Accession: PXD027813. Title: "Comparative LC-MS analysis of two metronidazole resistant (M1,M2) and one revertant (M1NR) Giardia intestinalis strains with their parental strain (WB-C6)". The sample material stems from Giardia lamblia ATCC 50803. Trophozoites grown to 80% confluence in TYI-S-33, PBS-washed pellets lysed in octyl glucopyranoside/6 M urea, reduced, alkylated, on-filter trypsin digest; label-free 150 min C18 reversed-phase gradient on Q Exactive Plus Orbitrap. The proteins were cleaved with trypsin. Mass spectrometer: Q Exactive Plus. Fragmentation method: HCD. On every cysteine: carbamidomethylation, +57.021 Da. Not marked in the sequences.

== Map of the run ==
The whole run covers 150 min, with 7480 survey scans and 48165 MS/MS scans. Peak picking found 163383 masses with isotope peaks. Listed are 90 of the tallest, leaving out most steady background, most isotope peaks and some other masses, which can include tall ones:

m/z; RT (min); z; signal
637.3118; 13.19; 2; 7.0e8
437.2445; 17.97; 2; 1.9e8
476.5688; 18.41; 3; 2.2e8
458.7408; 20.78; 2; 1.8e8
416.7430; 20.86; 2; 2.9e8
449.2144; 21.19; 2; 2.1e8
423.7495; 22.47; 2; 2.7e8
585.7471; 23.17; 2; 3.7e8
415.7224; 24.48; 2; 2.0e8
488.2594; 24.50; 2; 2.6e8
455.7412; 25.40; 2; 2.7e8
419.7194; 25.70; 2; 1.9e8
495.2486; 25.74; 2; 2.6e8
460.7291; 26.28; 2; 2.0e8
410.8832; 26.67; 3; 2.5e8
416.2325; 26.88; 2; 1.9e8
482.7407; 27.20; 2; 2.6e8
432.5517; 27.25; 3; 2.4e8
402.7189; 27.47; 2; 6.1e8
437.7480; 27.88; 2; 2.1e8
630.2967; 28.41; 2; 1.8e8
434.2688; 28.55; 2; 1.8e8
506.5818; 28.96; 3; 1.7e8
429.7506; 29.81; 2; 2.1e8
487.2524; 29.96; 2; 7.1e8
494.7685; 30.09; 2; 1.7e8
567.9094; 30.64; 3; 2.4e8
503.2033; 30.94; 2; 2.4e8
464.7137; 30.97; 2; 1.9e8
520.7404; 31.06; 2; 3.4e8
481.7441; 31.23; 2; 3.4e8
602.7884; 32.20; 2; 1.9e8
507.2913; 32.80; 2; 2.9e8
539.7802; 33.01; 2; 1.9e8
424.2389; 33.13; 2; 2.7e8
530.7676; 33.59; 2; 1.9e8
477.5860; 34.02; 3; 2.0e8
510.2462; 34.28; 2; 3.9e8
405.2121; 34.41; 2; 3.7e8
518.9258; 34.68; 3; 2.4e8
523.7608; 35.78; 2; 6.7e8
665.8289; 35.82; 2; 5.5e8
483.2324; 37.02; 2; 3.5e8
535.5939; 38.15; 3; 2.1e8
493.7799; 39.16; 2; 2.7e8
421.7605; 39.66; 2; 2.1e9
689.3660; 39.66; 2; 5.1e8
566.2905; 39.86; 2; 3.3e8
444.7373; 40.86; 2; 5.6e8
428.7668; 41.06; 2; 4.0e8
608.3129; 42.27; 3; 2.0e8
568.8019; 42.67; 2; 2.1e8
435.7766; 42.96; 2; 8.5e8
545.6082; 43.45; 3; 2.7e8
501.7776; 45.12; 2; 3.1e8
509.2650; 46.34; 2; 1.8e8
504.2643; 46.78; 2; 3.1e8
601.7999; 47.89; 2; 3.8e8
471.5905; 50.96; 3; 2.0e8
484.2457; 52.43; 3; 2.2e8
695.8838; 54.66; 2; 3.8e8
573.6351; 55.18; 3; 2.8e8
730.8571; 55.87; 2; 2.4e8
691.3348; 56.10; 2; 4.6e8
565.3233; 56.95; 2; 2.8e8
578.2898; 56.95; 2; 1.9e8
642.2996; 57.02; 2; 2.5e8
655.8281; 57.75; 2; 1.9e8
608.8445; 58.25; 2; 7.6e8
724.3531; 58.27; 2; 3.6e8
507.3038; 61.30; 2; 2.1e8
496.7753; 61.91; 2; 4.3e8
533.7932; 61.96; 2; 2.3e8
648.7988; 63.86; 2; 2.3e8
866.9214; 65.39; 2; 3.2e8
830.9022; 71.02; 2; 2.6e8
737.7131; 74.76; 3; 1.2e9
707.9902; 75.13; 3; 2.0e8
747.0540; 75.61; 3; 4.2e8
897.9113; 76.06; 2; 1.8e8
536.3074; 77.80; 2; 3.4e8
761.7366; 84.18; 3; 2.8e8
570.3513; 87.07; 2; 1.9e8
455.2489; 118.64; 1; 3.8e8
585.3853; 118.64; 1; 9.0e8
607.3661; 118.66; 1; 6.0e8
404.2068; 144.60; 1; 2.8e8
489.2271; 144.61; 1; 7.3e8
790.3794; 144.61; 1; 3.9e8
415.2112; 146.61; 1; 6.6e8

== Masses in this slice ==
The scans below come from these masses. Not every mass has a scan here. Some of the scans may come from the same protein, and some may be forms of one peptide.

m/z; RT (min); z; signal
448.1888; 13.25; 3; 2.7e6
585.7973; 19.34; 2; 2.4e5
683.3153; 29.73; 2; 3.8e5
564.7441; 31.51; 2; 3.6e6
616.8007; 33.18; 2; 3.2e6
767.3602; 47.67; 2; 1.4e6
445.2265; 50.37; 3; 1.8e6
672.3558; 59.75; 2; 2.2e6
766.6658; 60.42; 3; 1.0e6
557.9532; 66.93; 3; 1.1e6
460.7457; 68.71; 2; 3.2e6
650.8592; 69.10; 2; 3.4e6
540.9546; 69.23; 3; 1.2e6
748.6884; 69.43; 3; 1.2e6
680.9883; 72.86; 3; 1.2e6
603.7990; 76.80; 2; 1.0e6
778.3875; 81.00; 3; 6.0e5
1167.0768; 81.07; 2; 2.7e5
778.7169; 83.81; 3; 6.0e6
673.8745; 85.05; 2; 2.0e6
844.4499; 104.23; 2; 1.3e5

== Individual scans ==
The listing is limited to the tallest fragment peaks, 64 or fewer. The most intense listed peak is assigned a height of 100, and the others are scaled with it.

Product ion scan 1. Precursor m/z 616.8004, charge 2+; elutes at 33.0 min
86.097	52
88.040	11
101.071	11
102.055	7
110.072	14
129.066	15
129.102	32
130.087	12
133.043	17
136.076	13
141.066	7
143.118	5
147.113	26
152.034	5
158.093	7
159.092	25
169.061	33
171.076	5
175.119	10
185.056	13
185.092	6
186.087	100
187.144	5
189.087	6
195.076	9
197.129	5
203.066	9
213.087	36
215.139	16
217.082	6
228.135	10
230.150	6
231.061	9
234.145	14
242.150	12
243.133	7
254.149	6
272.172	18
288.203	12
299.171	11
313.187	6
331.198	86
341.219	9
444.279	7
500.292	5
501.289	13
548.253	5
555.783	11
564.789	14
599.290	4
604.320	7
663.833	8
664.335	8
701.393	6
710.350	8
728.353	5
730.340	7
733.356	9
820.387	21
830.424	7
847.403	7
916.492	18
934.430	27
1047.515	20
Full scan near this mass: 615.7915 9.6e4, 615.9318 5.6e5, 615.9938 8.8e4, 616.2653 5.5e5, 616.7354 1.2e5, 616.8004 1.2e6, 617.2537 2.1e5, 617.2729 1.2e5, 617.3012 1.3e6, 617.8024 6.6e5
Proposed peptides:
* GQLNSECIPSK (99%)
Assigned peaks: immonium L/I (86.097), immonium Q (101.071), immonium E (102.055), y_1-H2O (129.102), y_1-NH3 (130.087), immonium C(cam) (133.043), y_1 (147.113), a_2 (158.093), b_2-NH3 (169.061), internal-PS (185.092), b_2 (186.087), internal-SE-CO (189.087), internal-SE (217.082), internal-LN (228.135), y_2 (234.145), internal-QL (242.150), b_3 (299.171), y_3-H2O (313.187), y_3 (331.198), y_4 (444.279), y_6 (733.356), y_7 (820.387), y_8 (934.430), y_9 (1047.515)

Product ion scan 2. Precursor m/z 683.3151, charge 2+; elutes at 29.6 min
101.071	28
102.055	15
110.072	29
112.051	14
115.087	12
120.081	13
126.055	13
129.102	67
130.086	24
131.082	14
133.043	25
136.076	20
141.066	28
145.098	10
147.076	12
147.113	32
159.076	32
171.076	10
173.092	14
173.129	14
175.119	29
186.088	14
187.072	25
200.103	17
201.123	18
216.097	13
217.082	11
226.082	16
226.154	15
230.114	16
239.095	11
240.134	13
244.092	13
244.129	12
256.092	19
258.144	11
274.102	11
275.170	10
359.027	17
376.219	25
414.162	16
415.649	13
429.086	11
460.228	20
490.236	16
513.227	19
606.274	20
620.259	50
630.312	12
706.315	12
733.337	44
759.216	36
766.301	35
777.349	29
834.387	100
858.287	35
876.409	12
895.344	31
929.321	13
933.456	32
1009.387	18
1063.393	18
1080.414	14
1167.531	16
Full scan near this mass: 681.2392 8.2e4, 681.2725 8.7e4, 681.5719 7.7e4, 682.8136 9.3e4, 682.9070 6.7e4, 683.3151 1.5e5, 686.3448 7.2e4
Proposed peptides:
* GTDGTVTICGGNGR picked at isotope +1 (99%)
Assigned peaks: a_2 (131.082), immonium C(cam) (133.043), b_2-H2O (141.066), b_2 (159.076), y_1 (175.119), internal-GTV-H2O (240.134), b_3-H2O (256.092), internal-GTV (258.144), b_3 (274.102), b_5-H2O (414.162), y_5 (460.228), b_6-H2O (513.227), y_6 (620.259), y_7 (733.337), y_8 (834.387), y_9 (933.456)

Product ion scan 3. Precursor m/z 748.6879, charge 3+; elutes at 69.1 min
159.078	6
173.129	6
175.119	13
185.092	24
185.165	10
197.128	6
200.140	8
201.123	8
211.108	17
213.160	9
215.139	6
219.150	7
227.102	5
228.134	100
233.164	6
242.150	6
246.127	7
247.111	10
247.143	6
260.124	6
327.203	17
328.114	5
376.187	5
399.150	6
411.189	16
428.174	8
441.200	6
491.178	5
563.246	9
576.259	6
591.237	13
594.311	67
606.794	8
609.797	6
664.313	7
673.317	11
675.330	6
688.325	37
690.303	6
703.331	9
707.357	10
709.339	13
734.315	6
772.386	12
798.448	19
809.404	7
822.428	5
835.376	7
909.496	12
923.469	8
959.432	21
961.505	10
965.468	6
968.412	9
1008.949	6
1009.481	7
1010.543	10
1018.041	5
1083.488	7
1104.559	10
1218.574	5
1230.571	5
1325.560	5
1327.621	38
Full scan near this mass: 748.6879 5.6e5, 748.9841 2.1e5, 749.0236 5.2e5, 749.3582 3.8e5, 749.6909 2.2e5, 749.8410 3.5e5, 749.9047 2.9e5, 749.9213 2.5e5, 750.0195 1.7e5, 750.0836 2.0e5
Proposed peptides:
* VQVPSENYPFCTIDPNHAR (99%)
Assigned peaks: y_1 (175.119), internal-PS (185.092), internal-VP (197.128), a_2 (200.140), b_2-NH3 (211.108), internal-TI (215.139), b_2 (228.134), b_3 (327.203), internal-PSEN (428.174), internal-PSENY (591.237), y_5 (594.311), y_11++ (664.313), y_6 (709.339), internal-PFCTID (734.315), y_7 (822.428), y_8 (923.469), y_16++ (959.432), y_10 (1230.571), y_11 (1327.621)

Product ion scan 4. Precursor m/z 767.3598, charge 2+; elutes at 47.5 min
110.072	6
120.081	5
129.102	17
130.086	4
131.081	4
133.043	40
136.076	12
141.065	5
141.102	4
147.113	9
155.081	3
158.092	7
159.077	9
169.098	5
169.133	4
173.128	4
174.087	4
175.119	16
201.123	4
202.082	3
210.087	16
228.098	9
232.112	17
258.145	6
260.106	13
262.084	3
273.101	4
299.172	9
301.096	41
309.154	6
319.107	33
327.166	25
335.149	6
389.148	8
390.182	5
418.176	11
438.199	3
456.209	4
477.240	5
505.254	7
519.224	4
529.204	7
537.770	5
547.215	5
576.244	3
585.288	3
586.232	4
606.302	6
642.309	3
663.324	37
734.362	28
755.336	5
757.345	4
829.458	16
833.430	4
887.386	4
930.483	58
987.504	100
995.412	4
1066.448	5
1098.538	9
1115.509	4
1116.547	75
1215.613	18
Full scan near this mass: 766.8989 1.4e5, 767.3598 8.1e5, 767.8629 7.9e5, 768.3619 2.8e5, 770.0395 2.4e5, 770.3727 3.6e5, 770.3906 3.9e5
Proposed peptides:
* GTCVEGPVAGTGLCR (99%)
Assigned peaks: a_2 (131.081), immonium C(cam) (133.043), b_2-H2O (141.065), internal-GP (155.081), y_1-NH3 (158.092), b_2 (159.077), y_1 (175.119), internal-CV-CO (232.112), internal-CV (260.106), internal-TC (262.084), b_3-H2O (301.096), b_3 (319.107), y_2 (335.149), internal-CVE (389.148), a_4 (390.182), b_4 (418.176), y_4 (505.254), a_5 (519.224), b_5-H2O (529.204), b_5 (547.215), b_6-H2O (586.232), y_5 (606.302), y_6 (663.324), y_7 (734.362), y_8 (833.430), y_9 (930.483), y_10 (987.504), y_11-H2O (1098.538), y_11 (1116.547), y_12 (1215.613)

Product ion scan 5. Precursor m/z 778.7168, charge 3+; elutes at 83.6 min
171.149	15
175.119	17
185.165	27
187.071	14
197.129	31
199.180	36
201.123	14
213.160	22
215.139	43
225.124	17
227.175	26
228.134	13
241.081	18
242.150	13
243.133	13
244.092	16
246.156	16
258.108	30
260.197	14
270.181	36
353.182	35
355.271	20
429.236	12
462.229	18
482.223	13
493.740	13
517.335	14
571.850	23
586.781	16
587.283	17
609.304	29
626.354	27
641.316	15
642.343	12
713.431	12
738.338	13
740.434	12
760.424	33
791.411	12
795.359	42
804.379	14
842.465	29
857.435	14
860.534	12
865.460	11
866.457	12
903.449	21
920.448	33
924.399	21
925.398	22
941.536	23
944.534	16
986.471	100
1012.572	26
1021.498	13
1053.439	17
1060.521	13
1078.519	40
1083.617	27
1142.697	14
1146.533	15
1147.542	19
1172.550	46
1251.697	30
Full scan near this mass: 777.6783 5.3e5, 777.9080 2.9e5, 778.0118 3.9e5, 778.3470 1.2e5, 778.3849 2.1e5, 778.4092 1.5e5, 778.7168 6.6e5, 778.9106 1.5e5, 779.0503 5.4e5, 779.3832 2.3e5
Proposed peptides:
* LLSDPTIACN(deam)GLGTCGGEGSLLK (80%)
* other (20%)
Assigned peaks: a_2 (199.180), b_2 (227.175), y_2 (260.197), y_3-H2O (355.271), b_4 (429.236), y_5 (517.335), y_8 (760.424), y_9 (920.448), y_10 (1021.498), y_11 (1078.519)

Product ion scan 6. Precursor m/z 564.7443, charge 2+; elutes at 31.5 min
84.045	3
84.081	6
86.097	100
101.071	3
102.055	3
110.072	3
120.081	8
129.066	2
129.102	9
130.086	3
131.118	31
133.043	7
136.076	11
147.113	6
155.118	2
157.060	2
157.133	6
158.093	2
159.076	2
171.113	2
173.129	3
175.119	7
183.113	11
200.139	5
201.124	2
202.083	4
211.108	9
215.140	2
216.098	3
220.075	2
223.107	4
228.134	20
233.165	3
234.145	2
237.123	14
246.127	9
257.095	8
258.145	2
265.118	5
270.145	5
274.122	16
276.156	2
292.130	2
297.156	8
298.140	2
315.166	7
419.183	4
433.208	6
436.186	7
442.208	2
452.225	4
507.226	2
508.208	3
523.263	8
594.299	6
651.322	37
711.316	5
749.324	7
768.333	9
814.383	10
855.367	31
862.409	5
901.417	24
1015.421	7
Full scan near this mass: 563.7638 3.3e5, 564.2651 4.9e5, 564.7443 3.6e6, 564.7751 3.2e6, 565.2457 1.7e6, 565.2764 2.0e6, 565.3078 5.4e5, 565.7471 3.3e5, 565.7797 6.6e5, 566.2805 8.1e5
Proposed peptides:
* LCSGFGACEK (99%)
Assigned peaks: immonium E-H2O (84.045), immonium K-NH3 (84.081), immonium L/I (86.097), immonium E (102.055), immonium F (120.081), y_1-H2O (129.102), y_1-NH3 (130.086), immonium C(cam) (133.043), y_1 (147.113), a_2 (246.127), y_2-H2O (258.145), b_2 (274.122), y_2 (276.156), internal-SGF (292.130), y_8-H2O++ (419.183), y_3 (436.186), y_4 (507.226), y_9++ (508.208), y_6 (711.316), y_7 (768.333), y_8 (855.367)
Likely interfering peptide: LNSYGAAYNR (2+), giving y_1 (175.119), b_2 (228.134), b_3 (315.166), y_3 (452.225), y_4 (523.263), y_5 (594.299), y_6 (651.322), y_7 (814.383), y_8 (901.417)

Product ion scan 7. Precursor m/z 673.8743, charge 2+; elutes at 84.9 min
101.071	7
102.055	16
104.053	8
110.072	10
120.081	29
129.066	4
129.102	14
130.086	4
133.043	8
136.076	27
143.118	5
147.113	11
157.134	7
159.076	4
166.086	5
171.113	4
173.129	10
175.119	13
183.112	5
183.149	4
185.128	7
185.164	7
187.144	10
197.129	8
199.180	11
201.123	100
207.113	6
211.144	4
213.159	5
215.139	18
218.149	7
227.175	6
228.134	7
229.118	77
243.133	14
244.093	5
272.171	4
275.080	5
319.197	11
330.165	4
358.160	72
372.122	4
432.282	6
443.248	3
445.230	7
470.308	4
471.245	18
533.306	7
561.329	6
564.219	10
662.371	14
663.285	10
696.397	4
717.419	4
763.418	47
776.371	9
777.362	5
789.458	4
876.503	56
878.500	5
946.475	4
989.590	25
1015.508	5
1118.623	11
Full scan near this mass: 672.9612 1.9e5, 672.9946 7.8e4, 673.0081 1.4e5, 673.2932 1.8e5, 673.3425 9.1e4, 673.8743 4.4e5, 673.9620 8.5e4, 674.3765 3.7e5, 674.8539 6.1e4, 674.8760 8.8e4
Proposed peptides:
* DLEIITTELTAK (99%)
Assigned peaks: immonium E (102.055), y_1-H2O (129.102), y_1-NH3 (130.086), y_1 (147.113), internal-IT-CO (187.144), internal-IT-H2O (197.129), internal-II-CO (199.180), a_2 (201.123), internal-IT (215.139), y_2 (218.149), internal-II (227.175), b_2 (229.118), internal-LE (243.133), y_3 (319.197), a_3 (330.165), b_3 (358.160), y_4 (432.282), a_4 (443.248), internal-ITTE (445.230), b_4 (471.245), y_5 (561.329), y_6 (662.371), y_7 (763.418), y_8 (876.503), y_9 (989.590), y_10 (1118.623)

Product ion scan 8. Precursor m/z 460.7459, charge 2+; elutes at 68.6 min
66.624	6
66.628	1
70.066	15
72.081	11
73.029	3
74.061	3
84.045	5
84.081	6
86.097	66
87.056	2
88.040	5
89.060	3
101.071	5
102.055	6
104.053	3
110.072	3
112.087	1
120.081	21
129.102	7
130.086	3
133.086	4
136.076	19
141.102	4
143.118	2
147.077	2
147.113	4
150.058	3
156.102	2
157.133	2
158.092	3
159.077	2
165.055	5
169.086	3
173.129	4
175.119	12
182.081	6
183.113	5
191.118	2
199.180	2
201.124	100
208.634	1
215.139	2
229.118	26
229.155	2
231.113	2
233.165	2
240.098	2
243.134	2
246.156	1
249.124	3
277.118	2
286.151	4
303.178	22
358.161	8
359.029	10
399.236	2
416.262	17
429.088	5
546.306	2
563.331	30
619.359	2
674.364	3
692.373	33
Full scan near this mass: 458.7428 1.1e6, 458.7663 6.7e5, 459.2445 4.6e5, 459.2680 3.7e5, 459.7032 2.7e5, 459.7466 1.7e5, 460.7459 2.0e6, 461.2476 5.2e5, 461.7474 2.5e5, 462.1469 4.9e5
Proposed peptides:
* DLEFLGAR (99%)
Assigned peaks: immonium E-H2O (84.045), immonium L/I (86.097), a_1 (88.040), immonium E (102.055), immonium R-NH3 (112.087), immonium F (120.081), y_1-NH3 (158.092), y_1 (175.119), a_2 (201.124), y_4++ (208.634), internal-LE-CO (215.139), b_2 (229.118), internal-LE (243.134), y_2 (246.156), internal-EF-CO (249.124), internal-EF (277.118), y_3-NH3 (286.151), y_3 (303.178), b_3 (358.161), y_4-NH3 (399.236), y_4 (416.262), y_5-NH3 (546.306), y_5 (563.331), y_6-H2O (674.364), y_6 (692.373)

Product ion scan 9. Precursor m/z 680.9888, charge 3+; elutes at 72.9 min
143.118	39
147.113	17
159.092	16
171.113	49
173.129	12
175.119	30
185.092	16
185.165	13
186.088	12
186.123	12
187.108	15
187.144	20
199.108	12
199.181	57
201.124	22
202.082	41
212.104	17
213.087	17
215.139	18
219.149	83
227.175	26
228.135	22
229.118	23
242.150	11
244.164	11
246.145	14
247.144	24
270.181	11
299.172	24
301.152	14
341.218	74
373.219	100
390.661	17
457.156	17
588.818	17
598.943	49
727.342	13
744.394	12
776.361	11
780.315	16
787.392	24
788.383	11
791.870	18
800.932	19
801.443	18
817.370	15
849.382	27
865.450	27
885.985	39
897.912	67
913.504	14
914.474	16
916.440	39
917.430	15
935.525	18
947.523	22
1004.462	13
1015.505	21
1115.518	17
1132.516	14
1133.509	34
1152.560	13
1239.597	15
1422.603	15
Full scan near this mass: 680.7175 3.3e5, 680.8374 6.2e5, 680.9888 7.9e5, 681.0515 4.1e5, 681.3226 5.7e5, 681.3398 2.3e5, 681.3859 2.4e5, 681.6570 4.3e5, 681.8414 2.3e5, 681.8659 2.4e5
Proposed peptides:
* VFPDEDVSHVEGEIDPTR (99%)
Assigned peaks: y_1 (175.119), a_2 (219.149), b_2 (247.144), y_3 (373.219), internal-PDED (457.156), y_16+++ (598.943), y_13++ (727.342), y_7 (787.392), y_14++ (791.870), y_15++ (849.382), y_16++ (897.912), y_8 (916.440), y_9 (1015.505), y_10 (1152.560), y_11 (1239.597), b_13-H2O (1422.603)

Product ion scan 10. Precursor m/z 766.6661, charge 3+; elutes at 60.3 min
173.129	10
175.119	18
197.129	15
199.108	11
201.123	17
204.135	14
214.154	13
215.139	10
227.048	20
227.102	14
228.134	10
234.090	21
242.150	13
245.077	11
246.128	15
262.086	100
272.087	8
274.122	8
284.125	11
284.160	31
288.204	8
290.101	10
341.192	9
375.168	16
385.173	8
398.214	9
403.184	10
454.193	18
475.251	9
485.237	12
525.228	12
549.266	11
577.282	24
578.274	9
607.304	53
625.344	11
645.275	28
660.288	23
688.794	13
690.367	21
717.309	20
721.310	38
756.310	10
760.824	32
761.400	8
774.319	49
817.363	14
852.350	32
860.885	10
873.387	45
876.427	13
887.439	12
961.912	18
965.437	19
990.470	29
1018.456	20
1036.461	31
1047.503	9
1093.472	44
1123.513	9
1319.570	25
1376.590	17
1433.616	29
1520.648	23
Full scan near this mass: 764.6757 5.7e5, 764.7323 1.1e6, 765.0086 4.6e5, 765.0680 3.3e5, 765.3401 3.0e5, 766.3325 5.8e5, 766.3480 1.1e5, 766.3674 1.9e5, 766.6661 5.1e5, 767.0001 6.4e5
Proposed peptides:
* TCLSDSLSGGPEGYVECSGHGK picked at isotope +1 (99%)
Assigned peaks: internal-LS-CO (173.129), internal-PE-CO (199.108), internal-LS (201.123), y_2 (204.135), internal-PE (227.102), a_2 (234.090), internal-CL-CO (246.128), b_2 (262.086), internal-SDS-H2O (272.087), internal-CL (274.122), internal-GPE (284.125), internal-SDS (290.101), y_3 (341.192), b_3 (375.168), y_4 (398.214), internal-LSDS (403.184), y_6 (645.275), y_12++ (660.288), y_13++ (688.794), y_14++ (717.309), y_7-H2O (756.310), y_15++ (760.824), y_7 (774.319), y_16++ (817.363), y_17++ (860.885), y_8 (873.387), y_19++ (961.912), y_20++ (1018.456), y_9 (1036.461), y_10 (1093.472), y_12 (1319.570), y_13 (1376.590), y_14 (1433.616), y_15 (1520.648)

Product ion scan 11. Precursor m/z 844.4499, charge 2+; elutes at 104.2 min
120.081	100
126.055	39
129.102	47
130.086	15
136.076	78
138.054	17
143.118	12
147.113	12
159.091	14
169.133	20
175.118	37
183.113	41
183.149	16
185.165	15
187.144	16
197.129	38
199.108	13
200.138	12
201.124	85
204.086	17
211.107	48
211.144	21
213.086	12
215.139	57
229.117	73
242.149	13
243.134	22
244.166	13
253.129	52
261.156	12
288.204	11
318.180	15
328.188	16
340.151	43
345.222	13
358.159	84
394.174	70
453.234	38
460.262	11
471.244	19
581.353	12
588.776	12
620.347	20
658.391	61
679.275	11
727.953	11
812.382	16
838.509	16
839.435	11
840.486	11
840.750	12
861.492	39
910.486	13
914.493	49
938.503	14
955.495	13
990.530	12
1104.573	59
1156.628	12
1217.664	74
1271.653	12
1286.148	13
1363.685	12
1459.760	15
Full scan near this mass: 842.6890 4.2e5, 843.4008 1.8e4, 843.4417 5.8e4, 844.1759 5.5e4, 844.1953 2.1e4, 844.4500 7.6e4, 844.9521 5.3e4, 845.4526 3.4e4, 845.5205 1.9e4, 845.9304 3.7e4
Proposed peptides:
* EVEILNELQLLSCK (99%)
Assigned peaks: y_1-H2O (129.102), y_1-NH3 (130.086), y_1 (147.113), a_2 (201.124), b_2-H2O (211.107), b_2 (229.117), b_3-H2O (340.151), b_3 (358.159), y_3 (394.174), b_4-H2O (453.234), b_4 (471.244), y_5 (620.347), y_7 (861.492), y_8 (990.530), y_9 (1104.573), y_10 (1217.664), y_12 (1459.760)

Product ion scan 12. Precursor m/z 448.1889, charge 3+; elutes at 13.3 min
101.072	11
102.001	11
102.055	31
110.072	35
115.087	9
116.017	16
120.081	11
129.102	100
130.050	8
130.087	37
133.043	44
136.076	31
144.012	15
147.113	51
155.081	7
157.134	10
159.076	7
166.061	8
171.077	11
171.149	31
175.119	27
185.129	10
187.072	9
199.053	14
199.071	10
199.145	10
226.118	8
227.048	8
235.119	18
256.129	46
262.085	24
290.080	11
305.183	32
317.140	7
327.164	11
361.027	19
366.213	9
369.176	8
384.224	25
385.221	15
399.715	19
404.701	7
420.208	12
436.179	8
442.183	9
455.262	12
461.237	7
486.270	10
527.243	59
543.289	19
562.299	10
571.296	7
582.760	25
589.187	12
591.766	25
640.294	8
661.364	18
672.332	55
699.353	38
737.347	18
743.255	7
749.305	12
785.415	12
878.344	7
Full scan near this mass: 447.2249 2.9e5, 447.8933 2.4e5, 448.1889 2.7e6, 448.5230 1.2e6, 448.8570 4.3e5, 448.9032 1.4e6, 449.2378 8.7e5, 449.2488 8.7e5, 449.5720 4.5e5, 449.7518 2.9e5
Proposed peptides:
* CECRPGYDGTK (99%)
Assigned peaks: immonium E (102.055), y_1-H2O (129.102), y_1-NH3 (130.087), a_1 (133.043), immonium Y (136.076), y_1 (147.113), a_2 (262.085), b_2 (290.080), y_3 (305.183), y_7++ (369.176), y_4 (420.208), precursor-H2O+++ (442.183), y_9++ (527.243), y_10-H2O++ (582.760), b_4-NH3 (589.187), y_10++ (591.766), y_6 (640.294), y_7 (737.347), b_6-NH3 (743.255)

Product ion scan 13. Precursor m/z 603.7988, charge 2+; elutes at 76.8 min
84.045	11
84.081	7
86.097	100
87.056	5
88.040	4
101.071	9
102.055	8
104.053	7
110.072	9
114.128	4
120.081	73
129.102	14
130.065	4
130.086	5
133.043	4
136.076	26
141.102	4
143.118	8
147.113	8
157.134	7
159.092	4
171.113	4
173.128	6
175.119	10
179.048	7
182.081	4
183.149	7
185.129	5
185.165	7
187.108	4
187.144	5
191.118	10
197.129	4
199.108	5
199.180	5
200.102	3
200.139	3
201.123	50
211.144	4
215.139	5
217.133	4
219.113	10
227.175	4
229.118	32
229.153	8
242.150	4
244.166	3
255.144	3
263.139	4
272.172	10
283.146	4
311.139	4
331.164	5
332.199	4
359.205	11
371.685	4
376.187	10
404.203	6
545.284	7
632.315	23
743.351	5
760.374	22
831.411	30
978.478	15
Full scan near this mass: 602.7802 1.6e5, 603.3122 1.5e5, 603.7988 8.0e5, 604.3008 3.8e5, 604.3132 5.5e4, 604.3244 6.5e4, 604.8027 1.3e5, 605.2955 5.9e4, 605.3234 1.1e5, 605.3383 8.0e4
Proposed peptides:
* DLFAQSWSPR (99%)
Assigned peaks: immonium Q-NH3 (84.045), immonium L/I (86.097), a_1 (88.040), immonium Q (101.071), immonium F (120.081), immonium W (159.092), y_1 (175.119), internal-FA-CO (191.118), internal-AQ (200.102), a_2 (201.123), internal-FA (219.113), b_2 (229.118), y_2-NH3 (255.144), y_2 (272.172), internal-LFA (332.199), y_3 (359.205), y_6-H2O++ (371.685), b_3 (376.187), y_4 (545.284), y_5 (632.315), y_6-NH3 (743.351), y_6 (760.374), y_7 (831.411), y_8 (978.478)

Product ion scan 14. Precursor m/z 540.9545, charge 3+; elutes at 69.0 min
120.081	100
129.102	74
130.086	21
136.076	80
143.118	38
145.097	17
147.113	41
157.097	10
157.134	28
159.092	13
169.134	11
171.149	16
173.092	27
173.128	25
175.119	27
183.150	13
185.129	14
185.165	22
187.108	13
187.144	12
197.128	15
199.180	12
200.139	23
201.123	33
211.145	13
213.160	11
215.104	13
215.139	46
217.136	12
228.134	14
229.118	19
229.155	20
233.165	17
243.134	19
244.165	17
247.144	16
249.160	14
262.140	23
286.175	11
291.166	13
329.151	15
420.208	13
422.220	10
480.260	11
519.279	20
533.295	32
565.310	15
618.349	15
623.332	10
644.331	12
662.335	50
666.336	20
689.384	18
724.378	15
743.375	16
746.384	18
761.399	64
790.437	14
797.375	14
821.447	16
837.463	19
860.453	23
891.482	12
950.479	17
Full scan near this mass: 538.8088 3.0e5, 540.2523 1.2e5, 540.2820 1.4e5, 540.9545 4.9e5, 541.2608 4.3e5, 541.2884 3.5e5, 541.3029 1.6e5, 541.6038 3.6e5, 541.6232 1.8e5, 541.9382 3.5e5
Proposed peptides:
* YKLPDGSVVESALDK (90%)
Assigned peaks: y_1-H2O (129.102), y_1-NH3 (130.086), immonium Y (136.076), y_1 (147.113), y_2 (262.140), internal-SVV (286.175), b_8-NH3++ (422.220), b_9++ (480.260), y_5 (533.295), y_6-H2O (644.331), y_6 (662.335), b_7-H2O (743.375), y_7 (761.399), b_8 (860.453)
Likely interfering peptide: VDEGMSITTAVVEGSK (3+), giving b_2 (215.104), y_3 (291.166), y_4 (420.208), y_5 (519.279), y_6 (618.349), y_7 (689.384), y_9 (891.482)

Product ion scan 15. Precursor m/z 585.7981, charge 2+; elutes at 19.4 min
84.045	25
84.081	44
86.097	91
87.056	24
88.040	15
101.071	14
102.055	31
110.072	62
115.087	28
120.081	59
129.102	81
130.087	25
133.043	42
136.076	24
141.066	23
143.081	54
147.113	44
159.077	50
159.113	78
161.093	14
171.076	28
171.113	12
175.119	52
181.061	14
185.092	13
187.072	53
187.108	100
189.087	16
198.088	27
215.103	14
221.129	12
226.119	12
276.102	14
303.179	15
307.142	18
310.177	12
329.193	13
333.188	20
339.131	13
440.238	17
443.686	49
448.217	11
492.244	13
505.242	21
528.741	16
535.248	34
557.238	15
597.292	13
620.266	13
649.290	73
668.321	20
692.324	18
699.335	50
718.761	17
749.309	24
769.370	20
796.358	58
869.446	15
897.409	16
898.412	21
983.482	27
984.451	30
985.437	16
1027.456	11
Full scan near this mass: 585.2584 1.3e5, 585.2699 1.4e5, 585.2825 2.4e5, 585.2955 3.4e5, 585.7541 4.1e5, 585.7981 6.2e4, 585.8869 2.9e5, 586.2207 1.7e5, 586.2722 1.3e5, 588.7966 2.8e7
Proposed peptides:
* SVNGICVHQR picked at isotope +1 (99%)
Assigned peaks: immonium Q-NH3 (84.045), immonium L/I (86.097), immonium N (87.056), immonium Q (101.071), immonium H (110.072), immonium C(cam) (133.043), a_2 (159.113), y_1 (175.119), b_2 (187.108), y_2 (303.179), y_3 (440.238), y_8++ (492.244), y_5 (699.335), y_7 (869.446), y_8 (983.482)

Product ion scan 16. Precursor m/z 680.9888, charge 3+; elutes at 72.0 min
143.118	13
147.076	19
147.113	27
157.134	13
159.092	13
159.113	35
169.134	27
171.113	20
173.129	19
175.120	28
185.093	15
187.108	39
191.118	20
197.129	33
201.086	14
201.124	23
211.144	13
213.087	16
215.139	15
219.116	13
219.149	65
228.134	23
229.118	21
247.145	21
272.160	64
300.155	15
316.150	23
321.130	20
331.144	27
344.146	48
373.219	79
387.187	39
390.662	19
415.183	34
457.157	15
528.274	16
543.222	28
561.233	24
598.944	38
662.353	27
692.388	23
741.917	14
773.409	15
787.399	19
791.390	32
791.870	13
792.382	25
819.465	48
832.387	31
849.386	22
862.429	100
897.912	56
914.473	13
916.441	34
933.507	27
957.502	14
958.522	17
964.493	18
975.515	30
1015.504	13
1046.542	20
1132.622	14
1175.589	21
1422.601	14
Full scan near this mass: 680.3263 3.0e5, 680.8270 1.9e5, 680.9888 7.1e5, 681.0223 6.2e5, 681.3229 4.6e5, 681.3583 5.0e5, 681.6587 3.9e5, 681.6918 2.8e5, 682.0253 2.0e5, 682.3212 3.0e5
The same precursor as scan 9. The peaks in common include scan 9's y_3, y_7, y_8, y_9, y_14++, y_15++, y_16++ and y_16+++.
Proposed peptides:
* VFPDEDVSHVEGEIDPTR (90%)
Assigned peaks: y_1 (175.120), a_2 (219.149), b_2 (247.145), internal-GEI (300.155), internal-EDV (344.146), y_3 (373.219), internal-VEGE (415.183), internal-PDED (457.157), y_16+++ (598.944), y_7 (787.399), y_14++ (791.870), y_15++ (849.386), y_16++ (897.912), y_8 (916.441), y_9 (1015.504), b_13-H2O (1422.601)

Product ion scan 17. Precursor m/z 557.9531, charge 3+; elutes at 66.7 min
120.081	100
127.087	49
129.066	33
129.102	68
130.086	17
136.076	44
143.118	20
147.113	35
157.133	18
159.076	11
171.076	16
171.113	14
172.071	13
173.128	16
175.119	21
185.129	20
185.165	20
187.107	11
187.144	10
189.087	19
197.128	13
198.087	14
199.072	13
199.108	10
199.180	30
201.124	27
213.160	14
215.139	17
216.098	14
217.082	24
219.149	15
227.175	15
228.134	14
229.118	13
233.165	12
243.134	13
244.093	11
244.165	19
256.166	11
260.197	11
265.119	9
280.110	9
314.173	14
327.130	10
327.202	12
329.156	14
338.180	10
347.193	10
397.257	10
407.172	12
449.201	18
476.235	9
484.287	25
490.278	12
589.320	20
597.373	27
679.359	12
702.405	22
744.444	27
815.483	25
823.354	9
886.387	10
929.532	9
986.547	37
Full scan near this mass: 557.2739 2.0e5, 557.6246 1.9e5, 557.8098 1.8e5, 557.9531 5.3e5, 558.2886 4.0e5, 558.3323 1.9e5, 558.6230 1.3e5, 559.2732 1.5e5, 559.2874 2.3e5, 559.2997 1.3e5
Proposed peptides:
* GASEGNGLGNAFLSHIK (99%)
Assigned peaks: immonium F (120.081), b_2 (129.066), y_1-H2O (129.102), y_1-NH3 (130.086), y_1 (147.113), b_3-H2O (198.087), b_3 (216.098), internal-GLG (228.134), y_2 (260.197), b_4-H2O (327.130), internal-LSH (338.180), y_3 (397.257), y_4 (484.287), y_5 (597.373), y_6 (744.444), y_7 (815.483), y_8 (929.532), y_9 (986.547)

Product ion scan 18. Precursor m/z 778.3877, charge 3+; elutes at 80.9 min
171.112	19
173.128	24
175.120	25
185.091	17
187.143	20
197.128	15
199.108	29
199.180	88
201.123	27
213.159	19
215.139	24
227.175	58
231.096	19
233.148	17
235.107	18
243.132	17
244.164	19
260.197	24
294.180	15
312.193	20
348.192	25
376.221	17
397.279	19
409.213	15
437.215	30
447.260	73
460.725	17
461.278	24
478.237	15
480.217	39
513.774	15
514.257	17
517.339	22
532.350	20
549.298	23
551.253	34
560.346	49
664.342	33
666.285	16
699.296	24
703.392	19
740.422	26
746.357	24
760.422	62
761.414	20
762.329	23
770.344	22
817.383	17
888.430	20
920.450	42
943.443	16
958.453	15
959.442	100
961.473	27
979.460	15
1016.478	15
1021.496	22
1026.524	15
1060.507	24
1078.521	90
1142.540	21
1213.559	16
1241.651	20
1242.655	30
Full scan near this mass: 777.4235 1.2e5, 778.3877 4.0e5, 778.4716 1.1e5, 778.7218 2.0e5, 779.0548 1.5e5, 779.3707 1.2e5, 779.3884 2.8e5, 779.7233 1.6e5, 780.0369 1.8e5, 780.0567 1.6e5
Proposed peptides:
* LLSDPTIACNGLGTCGGEGSLLK (99%)
Assigned peaks: y_3++ (187.143), a_2 (199.180), b_2 (227.175), y_2 (260.197), internal-PTI-H2O (294.180), internal-PTI (312.193), y_9++ (460.725), y_5 (517.339), y_7 (703.392), b_7 (740.422), y_8 (760.422), y_9 (920.450), y_10 (1021.496), y_11-H2O (1060.507), y_11 (1078.521), b_11 (1142.540)

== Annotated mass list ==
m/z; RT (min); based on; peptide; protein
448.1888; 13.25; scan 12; CECRPGYDGTK; High cysteine membrane protein EGF-like (A8BEA6)
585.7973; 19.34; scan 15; SVNGICVHQR picked at isotope +1; High cysteine membrane protein EGF-like (A8BEA6)
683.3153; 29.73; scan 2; GTDGTVTICGGNGR picked at isotope +1; High cysteine membrane protein EGF-like (A8BEA6)
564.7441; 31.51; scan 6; LCSGFGACEK; High cysteine membrane protein EGF-like (A8BEA6)
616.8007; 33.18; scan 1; GQLNSECIPSK; High cysteine membrane protein EGF-like (A8BEA6)
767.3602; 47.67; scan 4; GTCVEGPVAGTGLCR; High cysteine membrane protein EGF-like (A8BEA6)
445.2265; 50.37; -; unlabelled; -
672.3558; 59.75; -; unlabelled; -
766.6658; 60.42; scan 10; TCLSDSLSGGPEGYVECSGHGK picked at isotope +1; High cysteine membrane protein EGF-like (A8BEA6)
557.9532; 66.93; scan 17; GASEGNGLGNAFLSHIK; Obg-like ATPase 1 (A8BBM0)
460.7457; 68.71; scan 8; DLEFLGAR; Obg-like ATPase 1 (A8BBM0)
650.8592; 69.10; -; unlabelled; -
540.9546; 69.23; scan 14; YKLPDGSVVESALDK; Obg-like ATPase 1 (A8BBM0)
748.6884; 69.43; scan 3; VQVPSENYPFCTIDPNHAR; Obg-like ATPase 1 (A8BBM0)
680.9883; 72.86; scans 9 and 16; VFPDEDVSHVEGEIDPTR; Obg-like ATPase 1 (A8BBM0)
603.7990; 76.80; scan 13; DLFAQSWSPR; Obg-like ATPase 1 (A8BBM0)
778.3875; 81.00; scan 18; LLSDPTIACNGLGTCGGEGSLLK; High cysteine membrane protein EGF-like (A8BEA6)
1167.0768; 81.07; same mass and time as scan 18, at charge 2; LLSDPTIACNGLGTCGGEGSLLK; High cysteine membrane protein EGF-like (A8BEA6)
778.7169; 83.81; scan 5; LLSDPTIACN(deam)GLGTCGGEGSLLK (uncertain); High cysteine membrane protein EGF-like (A8BEA6), if the peptide is right
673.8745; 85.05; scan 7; DLEIITTELTAK; Obg-like ATPase 1 (A8BBM0)
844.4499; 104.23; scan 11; EVEILNELQLLSCK; Obg-like ATPase 1 (A8BBM0)

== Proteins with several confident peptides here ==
- Scans 1, 2, 4, 6, 10, 12, 15 and 18: 8 peptides of High cysteine membrane protein EGF-like (GL50803_00113531, A8BEA6). These scans cover residues 860-869, 905-915, 921-943, 1132-1153, 1212-1222, 1352-1366, 1439-1448 and 1557-1570 of its 1687 residues. Scan 5 may belong here too.
- Scans 3, 7, 8, 9, 11, 13, 14, 16 and 17: 8 peptides of Obg-like ATPase 1 (GL50803_00114246, A8BBM0). These scans cover residues 47-65, 101-117, 128-165, 200-223 and 291-305 of its 406 residues.